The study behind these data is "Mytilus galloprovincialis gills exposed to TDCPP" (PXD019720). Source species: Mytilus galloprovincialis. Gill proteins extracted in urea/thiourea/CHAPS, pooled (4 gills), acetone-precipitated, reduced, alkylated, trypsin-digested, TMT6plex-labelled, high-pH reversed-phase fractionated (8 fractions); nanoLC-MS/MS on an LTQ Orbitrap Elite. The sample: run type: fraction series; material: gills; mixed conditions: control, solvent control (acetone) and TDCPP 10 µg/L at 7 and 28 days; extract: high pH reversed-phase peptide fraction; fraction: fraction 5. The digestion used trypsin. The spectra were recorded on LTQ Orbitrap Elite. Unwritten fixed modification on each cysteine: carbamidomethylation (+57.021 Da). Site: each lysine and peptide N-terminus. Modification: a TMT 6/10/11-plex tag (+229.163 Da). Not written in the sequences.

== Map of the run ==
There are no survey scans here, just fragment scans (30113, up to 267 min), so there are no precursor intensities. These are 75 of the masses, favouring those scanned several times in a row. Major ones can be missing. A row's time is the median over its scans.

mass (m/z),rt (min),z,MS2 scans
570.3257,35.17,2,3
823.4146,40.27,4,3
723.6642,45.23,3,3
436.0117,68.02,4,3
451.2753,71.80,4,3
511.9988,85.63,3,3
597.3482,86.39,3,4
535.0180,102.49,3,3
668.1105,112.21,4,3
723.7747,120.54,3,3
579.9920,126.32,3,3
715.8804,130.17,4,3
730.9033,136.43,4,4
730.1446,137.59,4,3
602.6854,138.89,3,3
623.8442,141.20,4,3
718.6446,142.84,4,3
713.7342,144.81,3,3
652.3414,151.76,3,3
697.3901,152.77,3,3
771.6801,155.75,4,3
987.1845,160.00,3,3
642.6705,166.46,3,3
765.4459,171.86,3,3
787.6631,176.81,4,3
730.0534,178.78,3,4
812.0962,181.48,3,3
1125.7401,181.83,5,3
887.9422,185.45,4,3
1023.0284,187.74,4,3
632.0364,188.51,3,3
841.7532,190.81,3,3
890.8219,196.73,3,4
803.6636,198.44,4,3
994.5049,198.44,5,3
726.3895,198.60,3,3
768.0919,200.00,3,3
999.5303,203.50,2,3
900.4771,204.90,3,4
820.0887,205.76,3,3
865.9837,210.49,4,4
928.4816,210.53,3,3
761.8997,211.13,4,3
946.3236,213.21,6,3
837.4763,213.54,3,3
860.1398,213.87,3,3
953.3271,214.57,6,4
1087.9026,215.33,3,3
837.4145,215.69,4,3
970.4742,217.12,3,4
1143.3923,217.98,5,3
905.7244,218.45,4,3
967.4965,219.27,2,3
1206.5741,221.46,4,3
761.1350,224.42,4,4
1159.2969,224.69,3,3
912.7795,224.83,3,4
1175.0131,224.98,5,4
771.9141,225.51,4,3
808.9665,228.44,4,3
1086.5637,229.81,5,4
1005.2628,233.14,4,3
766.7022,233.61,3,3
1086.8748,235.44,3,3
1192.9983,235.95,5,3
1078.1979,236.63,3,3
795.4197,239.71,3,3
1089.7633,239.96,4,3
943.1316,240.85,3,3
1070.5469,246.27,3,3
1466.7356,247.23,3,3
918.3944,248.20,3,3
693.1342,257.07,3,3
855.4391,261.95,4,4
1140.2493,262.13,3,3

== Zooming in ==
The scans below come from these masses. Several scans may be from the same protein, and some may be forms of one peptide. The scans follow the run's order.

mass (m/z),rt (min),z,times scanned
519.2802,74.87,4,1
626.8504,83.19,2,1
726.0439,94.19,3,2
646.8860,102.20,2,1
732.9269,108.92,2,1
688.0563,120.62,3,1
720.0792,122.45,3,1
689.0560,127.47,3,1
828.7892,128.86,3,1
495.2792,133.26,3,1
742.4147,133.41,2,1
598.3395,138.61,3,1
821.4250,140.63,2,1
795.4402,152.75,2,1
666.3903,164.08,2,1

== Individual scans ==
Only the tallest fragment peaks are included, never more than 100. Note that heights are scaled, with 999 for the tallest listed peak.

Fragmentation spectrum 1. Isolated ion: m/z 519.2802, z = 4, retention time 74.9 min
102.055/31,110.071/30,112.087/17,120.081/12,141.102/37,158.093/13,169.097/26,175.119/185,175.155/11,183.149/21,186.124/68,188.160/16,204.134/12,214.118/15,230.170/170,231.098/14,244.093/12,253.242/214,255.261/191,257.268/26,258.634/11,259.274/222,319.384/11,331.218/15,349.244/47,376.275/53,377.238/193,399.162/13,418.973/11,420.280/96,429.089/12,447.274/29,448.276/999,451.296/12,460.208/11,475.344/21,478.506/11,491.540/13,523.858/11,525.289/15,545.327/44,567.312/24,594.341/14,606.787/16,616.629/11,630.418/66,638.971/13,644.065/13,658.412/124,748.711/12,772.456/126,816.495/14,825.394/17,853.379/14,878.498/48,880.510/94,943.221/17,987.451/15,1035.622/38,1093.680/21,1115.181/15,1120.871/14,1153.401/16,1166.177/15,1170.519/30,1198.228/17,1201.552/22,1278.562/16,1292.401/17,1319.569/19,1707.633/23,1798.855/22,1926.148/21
First choice: FAPINVENTEENRRR
Reliability: highly likely, 85%
Other contenders: anything else (less likely, 15%)
Ion assignments:
102.06 Imm-E
112.09 Imm-R-NH3
120.08 Imm-F
141.10 internal AP-CO
158.09 y1-NH3
169.10 internal AP
175.12 y1
186.12 internal NV-CO
214.12 internal NV
230.17 intact tag
231.10 internal TE
244.09 internal EN
331.22 y2
349.24 a1
377.24 b1
420.28 a2
448.28 b2
545.33 b3
630.42 a4
658.41 b4
772.46 b5

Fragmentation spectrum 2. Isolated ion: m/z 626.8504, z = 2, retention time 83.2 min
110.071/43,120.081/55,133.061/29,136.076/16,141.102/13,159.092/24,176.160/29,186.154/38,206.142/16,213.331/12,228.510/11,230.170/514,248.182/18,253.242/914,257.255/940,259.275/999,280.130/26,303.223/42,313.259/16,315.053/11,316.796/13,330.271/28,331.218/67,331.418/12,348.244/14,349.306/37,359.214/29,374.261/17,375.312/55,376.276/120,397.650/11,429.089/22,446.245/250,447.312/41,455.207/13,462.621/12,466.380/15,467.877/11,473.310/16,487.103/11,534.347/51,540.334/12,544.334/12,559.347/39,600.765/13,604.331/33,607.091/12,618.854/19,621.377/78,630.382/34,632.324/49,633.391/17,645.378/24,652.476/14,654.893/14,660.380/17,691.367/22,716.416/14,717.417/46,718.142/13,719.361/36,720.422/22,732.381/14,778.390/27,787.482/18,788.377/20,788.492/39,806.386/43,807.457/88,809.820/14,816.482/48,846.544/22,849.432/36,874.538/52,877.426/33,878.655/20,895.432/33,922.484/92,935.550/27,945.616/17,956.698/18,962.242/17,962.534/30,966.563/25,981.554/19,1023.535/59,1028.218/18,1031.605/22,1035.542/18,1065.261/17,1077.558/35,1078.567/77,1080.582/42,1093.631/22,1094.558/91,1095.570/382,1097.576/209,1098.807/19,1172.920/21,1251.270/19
First choice: TDWSSAK
Reliability: almost certain, 99%
Ion assignments:
159.09 Imm-W
230.17 intact tag
303.22 a1
331.22 b1
376.28 y1
446.25 b2
447.31 y2
534.35 y3
604.33 a3
621.38 y4
632.32 b3
719.36 b4
778.39 a5
788.38 b5-H2O
806.39 b5
807.46 y5
849.43 a6
877.43 b6
922.48 y6

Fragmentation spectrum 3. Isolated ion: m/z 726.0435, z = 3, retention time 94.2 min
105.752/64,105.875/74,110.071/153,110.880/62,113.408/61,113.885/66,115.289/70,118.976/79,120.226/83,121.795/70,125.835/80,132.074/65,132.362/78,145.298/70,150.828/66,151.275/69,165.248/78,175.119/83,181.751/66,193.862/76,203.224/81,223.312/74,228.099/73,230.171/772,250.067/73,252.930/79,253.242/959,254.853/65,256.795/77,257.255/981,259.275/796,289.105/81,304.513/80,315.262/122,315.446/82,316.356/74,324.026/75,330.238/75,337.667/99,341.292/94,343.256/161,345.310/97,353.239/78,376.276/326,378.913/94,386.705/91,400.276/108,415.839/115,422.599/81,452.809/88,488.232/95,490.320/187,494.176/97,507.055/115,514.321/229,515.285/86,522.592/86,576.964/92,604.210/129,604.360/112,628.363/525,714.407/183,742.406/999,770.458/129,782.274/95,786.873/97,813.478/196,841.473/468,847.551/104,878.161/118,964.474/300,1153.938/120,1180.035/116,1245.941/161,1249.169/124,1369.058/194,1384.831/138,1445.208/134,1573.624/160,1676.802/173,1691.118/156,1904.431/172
First choice: IGNNNVGTNVDMNNNK
Reliability: almost certain, 99%
Ion assignments:
230.17 intact tag
315.26 a1
343.26 b1
376.28 y1
400.28 b2
490.32 y2
514.32 b3
604.36 y3
628.36 b4
714.41 a5
742.41 b5
813.48 a6
841.47 b6
964.47 y6

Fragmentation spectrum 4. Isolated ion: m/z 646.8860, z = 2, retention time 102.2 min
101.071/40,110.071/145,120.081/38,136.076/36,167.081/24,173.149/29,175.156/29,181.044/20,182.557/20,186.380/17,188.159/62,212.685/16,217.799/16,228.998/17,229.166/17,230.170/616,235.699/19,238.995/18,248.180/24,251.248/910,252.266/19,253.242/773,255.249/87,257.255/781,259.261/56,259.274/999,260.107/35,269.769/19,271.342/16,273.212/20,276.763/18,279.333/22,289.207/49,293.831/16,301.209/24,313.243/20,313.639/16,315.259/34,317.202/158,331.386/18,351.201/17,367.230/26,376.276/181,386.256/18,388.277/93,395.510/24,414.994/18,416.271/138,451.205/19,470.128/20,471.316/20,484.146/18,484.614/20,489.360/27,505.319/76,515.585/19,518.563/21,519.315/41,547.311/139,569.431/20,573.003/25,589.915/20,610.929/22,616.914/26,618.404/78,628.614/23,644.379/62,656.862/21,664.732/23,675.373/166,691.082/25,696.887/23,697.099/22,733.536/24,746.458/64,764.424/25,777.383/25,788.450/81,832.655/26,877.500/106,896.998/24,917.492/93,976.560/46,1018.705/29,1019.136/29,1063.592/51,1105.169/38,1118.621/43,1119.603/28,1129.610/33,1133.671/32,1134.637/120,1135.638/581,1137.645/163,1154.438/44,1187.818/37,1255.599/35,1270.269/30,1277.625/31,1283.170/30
First choice: SVMQLEK
Reliability: almost certain, 99%
Ion assignments:
101.07 Imm-Q
230.17 intact tag
289.21 a1
317.20 b1
376.28 y1
388.28 a2
416.27 b2
505.32 y2
519.32 a3
547.31 b3
618.40 y3
675.37 b4
746.46 y4
788.45 b5
877.50 y5
917.49 b6
976.56 y6

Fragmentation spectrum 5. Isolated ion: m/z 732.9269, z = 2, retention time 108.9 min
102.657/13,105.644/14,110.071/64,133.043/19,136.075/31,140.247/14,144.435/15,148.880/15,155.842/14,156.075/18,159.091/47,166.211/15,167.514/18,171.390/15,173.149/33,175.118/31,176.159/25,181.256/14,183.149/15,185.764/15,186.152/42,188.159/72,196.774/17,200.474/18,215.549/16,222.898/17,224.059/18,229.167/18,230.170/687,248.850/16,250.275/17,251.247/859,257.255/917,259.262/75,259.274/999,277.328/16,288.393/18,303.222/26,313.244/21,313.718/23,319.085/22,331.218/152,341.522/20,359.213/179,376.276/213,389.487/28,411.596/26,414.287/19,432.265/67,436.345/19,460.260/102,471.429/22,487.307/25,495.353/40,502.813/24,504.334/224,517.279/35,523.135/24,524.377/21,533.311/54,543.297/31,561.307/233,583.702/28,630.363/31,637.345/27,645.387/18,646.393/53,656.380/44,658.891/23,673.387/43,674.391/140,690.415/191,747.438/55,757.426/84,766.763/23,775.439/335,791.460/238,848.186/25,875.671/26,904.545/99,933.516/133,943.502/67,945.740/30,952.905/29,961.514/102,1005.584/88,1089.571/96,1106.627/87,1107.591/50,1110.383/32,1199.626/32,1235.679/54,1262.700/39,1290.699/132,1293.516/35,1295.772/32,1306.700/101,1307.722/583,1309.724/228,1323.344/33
First choice: ETTITWQK
Reliability: almost certain, 99%
Ion assignments:
159.09 Imm-W
230.17 intact tag
331.22 a1
359.21 b1
376.28 y1
432.27 a2
460.26 b2
487.31 y2-NH3
504.33 y2
533.31 a3
543.30 b3-H2O
561.31 b3
646.39 a4
656.38 b4-H2O
673.39 y3-NH3
674.39 b4
690.42 y3
757.43 b5-H2O
775.44 b5
791.46 y4
904.55 y5
943.50 b6-H2O
961.51 b6
1005.58 y6
1089.57 b7

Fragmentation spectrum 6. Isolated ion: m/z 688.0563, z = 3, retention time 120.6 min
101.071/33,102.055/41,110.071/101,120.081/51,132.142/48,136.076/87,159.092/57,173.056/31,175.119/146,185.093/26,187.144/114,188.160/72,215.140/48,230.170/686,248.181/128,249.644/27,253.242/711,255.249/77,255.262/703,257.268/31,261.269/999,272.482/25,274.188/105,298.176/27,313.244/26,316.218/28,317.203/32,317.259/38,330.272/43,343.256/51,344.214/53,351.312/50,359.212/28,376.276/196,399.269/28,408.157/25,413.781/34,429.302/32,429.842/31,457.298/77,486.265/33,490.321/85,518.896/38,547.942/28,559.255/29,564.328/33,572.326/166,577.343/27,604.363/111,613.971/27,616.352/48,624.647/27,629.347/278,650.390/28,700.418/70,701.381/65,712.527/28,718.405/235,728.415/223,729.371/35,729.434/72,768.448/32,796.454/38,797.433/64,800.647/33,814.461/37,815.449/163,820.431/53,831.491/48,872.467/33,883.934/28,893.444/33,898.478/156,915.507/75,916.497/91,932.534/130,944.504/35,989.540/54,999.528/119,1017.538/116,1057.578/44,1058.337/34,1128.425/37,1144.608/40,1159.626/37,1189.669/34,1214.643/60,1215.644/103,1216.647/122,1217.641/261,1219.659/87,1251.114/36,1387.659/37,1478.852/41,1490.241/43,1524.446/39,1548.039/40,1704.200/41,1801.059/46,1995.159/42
First choice: NIN[Deamidated]GVSTTITINNNK
Reliability: almost certain, 99%
Ion assignments:
230.17 intact tag
316.22 a1
344.21 b1
376.28 y1
429.30 a2
457.30 b2
490.32 y2
572.33 b3
604.36 y3
629.35 b4
700.42 a5
701.38 y4-NH3
718.41 y4
728.42 b5
797.43 b6-H2O
814.46 y5-NH3
815.45 b6
831.49 y5
898.48 b7-H2O
915.51 y6-NH3
916.50 b7
932.53 y6
999.53 b8-H2O
1017.54 b8
1214.64 b10-NH3

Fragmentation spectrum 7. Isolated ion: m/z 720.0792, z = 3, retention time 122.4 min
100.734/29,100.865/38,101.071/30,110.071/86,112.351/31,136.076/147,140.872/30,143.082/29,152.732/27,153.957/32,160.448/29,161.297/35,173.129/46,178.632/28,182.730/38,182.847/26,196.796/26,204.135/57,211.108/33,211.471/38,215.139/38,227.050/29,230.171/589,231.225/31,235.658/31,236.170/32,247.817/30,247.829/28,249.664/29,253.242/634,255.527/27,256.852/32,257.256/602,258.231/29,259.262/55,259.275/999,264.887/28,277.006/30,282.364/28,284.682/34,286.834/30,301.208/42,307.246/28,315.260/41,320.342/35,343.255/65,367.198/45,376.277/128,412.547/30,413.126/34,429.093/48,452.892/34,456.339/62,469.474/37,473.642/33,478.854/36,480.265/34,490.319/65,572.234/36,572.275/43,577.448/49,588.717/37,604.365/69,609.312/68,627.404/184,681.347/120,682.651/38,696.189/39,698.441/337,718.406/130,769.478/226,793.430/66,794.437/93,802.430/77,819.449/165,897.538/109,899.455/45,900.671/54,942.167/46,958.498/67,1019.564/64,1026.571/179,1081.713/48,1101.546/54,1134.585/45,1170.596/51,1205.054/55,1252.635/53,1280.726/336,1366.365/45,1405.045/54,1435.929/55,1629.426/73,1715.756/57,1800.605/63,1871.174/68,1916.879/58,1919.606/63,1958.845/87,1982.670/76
First choice: IINGAAQEITVTNNNK
Reliability: almost certain, 99%
Ion assignments:
101.07 Imm-Q
230.17 intact tag
315.26 a1
343.26 b1
376.28 y1
456.34 b2
490.32 y2
604.37 y3
627.40 b4
698.44 b5
718.41 y4
769.48 b6
802.43 y5-NH3
819.45 y5
897.54 b7
1019.56 y7
1026.57 b8

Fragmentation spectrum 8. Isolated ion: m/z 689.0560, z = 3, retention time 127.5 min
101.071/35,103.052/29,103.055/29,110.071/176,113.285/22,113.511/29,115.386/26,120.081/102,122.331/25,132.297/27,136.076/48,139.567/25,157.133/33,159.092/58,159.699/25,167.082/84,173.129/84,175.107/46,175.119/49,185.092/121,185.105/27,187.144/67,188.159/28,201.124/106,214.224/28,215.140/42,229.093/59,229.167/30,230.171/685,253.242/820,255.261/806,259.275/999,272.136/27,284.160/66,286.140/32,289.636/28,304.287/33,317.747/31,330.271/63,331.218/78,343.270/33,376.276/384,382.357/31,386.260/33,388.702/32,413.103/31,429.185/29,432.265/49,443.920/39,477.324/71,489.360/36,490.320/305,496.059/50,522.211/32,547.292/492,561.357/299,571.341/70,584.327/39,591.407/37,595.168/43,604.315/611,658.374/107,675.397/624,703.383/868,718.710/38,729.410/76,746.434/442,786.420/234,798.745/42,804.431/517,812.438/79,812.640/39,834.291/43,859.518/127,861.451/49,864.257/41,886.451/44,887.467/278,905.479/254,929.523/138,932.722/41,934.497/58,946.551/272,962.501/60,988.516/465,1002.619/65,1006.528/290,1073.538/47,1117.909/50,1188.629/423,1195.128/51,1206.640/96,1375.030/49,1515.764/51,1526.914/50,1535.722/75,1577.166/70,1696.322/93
First choice: TTN[Deamidated]GVTTTISLANANK
Reliability: almost certain, 99%
Ion assignments:
173.13 internal VT-CO
187.14 internal TI-CO
201.12 internal VT
215.14 internal TI
230.17 intact tag
331.22 b1
376.28 y1
432.27 b2
490.32 y2
547.29 b3
561.36 y3
604.32 b4
658.37 y4-NH3
675.40 y4
703.38 b5
729.41 y5-NH3
746.43 y5
786.42 b6-H2O
804.43 b6
859.52 y6
887.47 b7-H2O
905.48 b7
929.52 y7-NH3
946.55 y7
988.52 b8-H2O
1006.53 b8
1188.63 b10-H2O
1206.64 b10

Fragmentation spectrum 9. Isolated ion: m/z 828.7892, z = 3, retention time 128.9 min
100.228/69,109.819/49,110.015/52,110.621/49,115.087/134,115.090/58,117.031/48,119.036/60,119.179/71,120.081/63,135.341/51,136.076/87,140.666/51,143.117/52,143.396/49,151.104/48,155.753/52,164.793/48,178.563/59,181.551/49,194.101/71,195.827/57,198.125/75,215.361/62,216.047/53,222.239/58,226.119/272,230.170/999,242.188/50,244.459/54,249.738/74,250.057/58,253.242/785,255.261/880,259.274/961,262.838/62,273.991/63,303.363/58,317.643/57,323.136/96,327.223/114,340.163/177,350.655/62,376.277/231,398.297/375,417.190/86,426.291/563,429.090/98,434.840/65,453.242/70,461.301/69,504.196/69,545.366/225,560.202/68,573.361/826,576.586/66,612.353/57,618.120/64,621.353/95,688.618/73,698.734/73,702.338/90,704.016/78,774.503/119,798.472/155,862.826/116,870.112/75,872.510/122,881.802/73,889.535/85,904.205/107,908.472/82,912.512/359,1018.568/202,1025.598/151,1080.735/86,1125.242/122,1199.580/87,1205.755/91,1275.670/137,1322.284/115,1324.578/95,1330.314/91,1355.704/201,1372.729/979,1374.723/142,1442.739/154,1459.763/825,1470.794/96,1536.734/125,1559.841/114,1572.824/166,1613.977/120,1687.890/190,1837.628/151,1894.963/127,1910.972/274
First choice: PVFPQNLSPEQEDELRK
Reliability: almost certain, 99%
Ion assignments:
120.08 Imm-F
230.17 intact tag
327.22 b1
340.16 internal PQN
376.28 y1
398.30 a2
426.29 b2
453.24 internal PQNL
545.37 a3
573.36 b3
774.50 y4
798.47 b5
872.51 y5-NH3
889.54 y5
912.51 b6
1018.57 y6
1025.60 b7
1275.67 y8
1355.70 y9-NH3
1372.73 y9
1442.74 y10-NH3
1459.76 y10
1572.82 y11
1894.96 y14-NH3

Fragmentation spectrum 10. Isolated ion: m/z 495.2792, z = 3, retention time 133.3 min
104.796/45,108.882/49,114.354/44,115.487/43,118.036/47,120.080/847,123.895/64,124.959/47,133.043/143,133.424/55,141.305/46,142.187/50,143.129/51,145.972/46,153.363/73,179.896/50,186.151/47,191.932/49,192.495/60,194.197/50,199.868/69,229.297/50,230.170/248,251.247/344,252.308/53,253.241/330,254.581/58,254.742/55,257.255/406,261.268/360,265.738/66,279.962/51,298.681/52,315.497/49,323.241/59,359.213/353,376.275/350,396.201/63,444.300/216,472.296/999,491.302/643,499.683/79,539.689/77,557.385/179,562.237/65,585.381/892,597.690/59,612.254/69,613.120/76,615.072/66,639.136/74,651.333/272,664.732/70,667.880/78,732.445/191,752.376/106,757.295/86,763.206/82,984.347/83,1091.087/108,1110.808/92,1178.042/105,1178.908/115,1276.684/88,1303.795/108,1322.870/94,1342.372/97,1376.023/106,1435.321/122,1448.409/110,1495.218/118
First choice: ELLFTCDK
Reliability: almost certain, 99%
Ion assignments:
120.08 Imm-F
133.04 Imm-C(cam)
230.17 intact tag
359.21 b1
376.28 y1
444.30 a2
472.30 b2
491.30 y2
557.39 a3
585.38 b3
651.33 y3
732.45 b4
752.38 y4

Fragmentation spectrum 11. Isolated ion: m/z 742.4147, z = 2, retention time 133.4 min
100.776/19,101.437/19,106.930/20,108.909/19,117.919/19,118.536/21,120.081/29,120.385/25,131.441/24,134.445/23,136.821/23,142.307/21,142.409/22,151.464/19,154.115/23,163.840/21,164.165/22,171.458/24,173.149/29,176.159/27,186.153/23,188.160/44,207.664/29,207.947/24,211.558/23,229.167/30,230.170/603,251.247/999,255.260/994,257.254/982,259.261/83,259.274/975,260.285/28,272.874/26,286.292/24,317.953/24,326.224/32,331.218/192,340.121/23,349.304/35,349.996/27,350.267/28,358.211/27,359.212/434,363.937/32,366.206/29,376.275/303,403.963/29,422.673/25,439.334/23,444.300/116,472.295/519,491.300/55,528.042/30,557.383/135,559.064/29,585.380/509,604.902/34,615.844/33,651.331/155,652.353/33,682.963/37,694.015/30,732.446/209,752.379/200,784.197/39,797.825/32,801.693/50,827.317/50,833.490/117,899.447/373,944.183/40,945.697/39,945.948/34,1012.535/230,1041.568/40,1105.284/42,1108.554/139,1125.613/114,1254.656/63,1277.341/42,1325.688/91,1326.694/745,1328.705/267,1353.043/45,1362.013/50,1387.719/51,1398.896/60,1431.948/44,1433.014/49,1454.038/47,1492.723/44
The same neutral mass as scan 10, in a different charge state and at about the same time. Recurring here: scan 10's b1, b2, b3, b4, y1, y2, y3 and y4.
First choice: ELLFTCDK
Reliability: almost certain, 99%
Ion assignments:
120.08 Imm-F
230.17 intact tag
331.22 a1
359.21 b1
376.28 y1
444.30 a2
472.30 b2
491.30 y2
557.38 a3
585.38 b3
651.33 y3
732.45 b4
752.38 y4
833.49 b5
899.45 y5
1012.54 y6
1108.55 b7
1125.61 y7

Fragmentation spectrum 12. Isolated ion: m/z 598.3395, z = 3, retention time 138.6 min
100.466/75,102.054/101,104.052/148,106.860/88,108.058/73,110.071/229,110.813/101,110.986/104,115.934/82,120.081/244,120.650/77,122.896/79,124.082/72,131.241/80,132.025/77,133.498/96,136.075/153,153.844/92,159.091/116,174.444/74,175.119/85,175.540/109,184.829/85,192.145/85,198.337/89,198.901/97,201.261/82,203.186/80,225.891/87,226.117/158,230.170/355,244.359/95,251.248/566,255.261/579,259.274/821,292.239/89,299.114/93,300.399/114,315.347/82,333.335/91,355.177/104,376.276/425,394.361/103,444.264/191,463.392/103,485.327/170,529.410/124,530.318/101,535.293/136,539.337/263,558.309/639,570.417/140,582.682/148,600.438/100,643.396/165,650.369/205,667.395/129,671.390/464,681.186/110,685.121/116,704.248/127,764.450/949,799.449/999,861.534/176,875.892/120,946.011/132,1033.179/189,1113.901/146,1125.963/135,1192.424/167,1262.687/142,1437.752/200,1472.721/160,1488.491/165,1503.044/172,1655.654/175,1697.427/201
First choice: DVNLQMVPQYK
Reliability: almost certain, 99%
Ion assignments:
104.05 Imm-M
136.08 Imm-Y
230.17 intact tag
376.28 y1
444.26 b2
539.34 y2
558.31 b3
643.40 a4
650.37 y3-NH3
667.40 y3
671.39 b4
764.45 y4
799.45 b5

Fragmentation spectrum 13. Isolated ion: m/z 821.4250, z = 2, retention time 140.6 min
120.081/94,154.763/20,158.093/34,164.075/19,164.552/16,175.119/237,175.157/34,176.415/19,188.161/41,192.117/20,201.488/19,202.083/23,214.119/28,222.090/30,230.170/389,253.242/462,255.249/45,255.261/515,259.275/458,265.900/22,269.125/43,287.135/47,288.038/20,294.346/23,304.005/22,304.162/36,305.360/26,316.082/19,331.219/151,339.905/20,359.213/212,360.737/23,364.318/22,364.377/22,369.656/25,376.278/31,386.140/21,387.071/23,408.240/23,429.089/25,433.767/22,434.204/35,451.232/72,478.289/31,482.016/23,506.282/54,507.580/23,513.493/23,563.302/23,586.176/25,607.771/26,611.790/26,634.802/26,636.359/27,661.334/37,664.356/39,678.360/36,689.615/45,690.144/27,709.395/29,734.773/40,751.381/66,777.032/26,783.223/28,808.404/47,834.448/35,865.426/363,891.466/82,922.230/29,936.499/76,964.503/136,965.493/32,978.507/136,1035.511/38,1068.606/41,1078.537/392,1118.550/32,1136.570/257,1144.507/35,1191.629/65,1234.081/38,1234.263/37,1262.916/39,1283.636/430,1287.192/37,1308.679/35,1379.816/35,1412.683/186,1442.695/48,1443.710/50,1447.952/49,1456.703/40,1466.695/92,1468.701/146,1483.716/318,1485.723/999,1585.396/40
First choice: EFGTSGGVNLFER
Reliability: almost certain, 99%
Ion assignments:
120.08 Imm-F
158.09 y1-NH3
175.12 y1
202.08 internal SGG
214.12 internal GGV
230.17 intact tag
287.14 y2-NH3
304.16 y2
331.22 a1
359.21 b1
434.20 y3-NH3
451.23 y3
478.29 a2
506.28 b2
563.30 b3
636.36 a4
661.33 y5-NH3
664.36 b4
678.36 y5
751.38 b5
808.40 b6
834.45 y7
865.43 b7
891.47 y8
936.50 a8
964.50 b8
978.51 y9
1078.54 b9
1118.55 y11-H2O
1136.57 y11
1191.63 b10
1283.64 y12

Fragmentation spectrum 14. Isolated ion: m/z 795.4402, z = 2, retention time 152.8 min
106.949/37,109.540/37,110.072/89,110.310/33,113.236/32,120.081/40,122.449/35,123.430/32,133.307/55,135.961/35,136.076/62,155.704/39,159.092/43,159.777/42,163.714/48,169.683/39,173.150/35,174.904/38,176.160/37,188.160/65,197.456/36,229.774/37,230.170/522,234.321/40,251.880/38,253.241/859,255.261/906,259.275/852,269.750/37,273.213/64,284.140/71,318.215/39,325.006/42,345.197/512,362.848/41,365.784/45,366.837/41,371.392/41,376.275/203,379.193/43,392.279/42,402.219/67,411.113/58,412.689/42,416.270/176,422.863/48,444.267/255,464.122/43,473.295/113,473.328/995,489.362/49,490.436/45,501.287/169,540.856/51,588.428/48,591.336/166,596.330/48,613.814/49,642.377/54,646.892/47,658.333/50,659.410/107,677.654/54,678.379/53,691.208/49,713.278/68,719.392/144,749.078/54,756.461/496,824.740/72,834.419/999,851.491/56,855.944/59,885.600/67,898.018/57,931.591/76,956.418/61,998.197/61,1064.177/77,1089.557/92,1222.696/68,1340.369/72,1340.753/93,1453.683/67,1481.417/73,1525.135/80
First choice: DVFQDPWPK
Reliability: almost certain, 99%
Ion assignments:
120.08 Imm-F
159.09 Imm-W
230.17 intact tag
345.20 b1
376.28 y1
416.27 a2
444.27 b2
473.33 y2
591.34 b3
642.38 y3-NH3
659.41 y3
719.39 b4
756.46 y4
834.42 b5

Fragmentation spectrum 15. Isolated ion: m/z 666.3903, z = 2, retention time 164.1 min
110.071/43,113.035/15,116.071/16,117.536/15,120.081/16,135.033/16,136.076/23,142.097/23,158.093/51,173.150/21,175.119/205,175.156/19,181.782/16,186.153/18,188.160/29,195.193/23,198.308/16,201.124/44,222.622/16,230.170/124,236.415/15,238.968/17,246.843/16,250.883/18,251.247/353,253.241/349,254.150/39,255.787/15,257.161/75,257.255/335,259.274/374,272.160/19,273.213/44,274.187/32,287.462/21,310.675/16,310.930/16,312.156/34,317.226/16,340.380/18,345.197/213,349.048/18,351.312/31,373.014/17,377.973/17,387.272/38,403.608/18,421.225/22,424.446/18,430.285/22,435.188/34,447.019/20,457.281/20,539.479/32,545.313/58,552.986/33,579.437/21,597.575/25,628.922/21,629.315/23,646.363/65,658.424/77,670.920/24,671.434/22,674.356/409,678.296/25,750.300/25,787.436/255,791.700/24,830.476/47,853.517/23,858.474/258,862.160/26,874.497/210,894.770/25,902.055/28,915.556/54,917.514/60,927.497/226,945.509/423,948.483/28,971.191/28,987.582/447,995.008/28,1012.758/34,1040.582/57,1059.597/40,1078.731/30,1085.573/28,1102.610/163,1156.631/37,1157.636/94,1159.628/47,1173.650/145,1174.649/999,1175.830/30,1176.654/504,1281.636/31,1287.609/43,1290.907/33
First choice: DLSELASIVR
Reliability: almost certain, 99%
Ion assignments:
158.09 y1-NH3
175.12 y1
230.17 intact tag
254.15 internal LAS-H2O
257.16 y2-NH3
272.16 internal LAS
274.19 y2
345.20 b1
387.27 y3
430.29 a2
457.28 y4-NH3
545.31 b3
646.36 a4
658.42 y6
674.36 b4
787.44 b5
830.48 a6
858.47 b6
874.50 y8
917.51 a7
927.50 b7-H2O
945.51 b7
987.58 y9
1040.58 b8-H2O

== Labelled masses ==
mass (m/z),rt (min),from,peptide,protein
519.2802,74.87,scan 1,FAPINVENTEENRRR,Fructose-bisphosphate aldolase (A0A8B6BVI8)
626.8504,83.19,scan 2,TDWSSAK,"Dynein heavy chain, axonemal (A0A8B6E1I1)"
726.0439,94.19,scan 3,IGNNNVGTNVDMNNNK,Hemicentin (A0A8B6HCL2)
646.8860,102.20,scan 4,SVMQLEK,"Dynein heavy chain, axonemal (A0A8B6E1I1)"
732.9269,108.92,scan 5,ETTITWQK,Hemicentin (A0A8B6HCL2)
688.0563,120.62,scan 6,NIN[Deamidated]GVSTTITINNNK,Hemicentin (A0A8B6HCL2)
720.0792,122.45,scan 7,IINGAAQEITVTNNNK,Hemicentin (A0A8B6HCL2)
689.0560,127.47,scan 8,TTN[Deamidated]GVTTTISLANANK,Hemicentin (A0A8B6HCL2)
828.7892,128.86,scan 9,PVFPQNLSPEQEDELRK,Fructose-bisphosphate aldolase (A0A8B6BVI8)
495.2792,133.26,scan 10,ELLFTCDK,Fructose-bisphosphate aldolase (A0A8B6BVI8)
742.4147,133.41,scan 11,ELLFTCDK,Fructose-bisphosphate aldolase (A0A8B6BVI8)
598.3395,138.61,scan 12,DVNLQMVPQYK,Hemicentin (A0A8B6HCL2)
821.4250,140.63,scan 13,EFGTSGGVNLFER,Uncharacterized protein (A0A8B6F9E0)
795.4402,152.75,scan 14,DVFQDPWPK,Uncharacterized protein (A0A8B6F9E0)
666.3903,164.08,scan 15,DLSELASIVR,"Dynein heavy chain, axonemal (A0A8B6E1I1)"

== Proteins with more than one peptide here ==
- Scans 1, 9, 10 and 11: 3 peptides of Fructose-bisphosphate aldolase (MGAL_10B028849, A0A8B6BVI8). These scans cover residues 4-20, 46-60 and 63-70 of its 365 residues.
- Scans 2, 4 and 15: 3 peptides of Dynein heavy chain, axonemal (MGAL_10B071738, A0A8B6E1I1). These scans cover residues 969-975, 1388-1397 and 2830-2836 of its 4170 residues.
- Scans 3, 5, 6, 7, 8 and 12: 6 peptides of Hemicentin (MGAL_10B039176, A0A8B6HCL2). These scans cover residues 1679-1694, 2580-2595, 2681-2695, 3385-3400, 3679-3686 and 4180-4190 of its 4279 residues.
- Scans 13 and 14: 2 peptides of Uncharacterized protein (MGAL_10B070356, A0A8B6F9E0). These scans cover residues 33-45 and 149-157 of its 205 residues.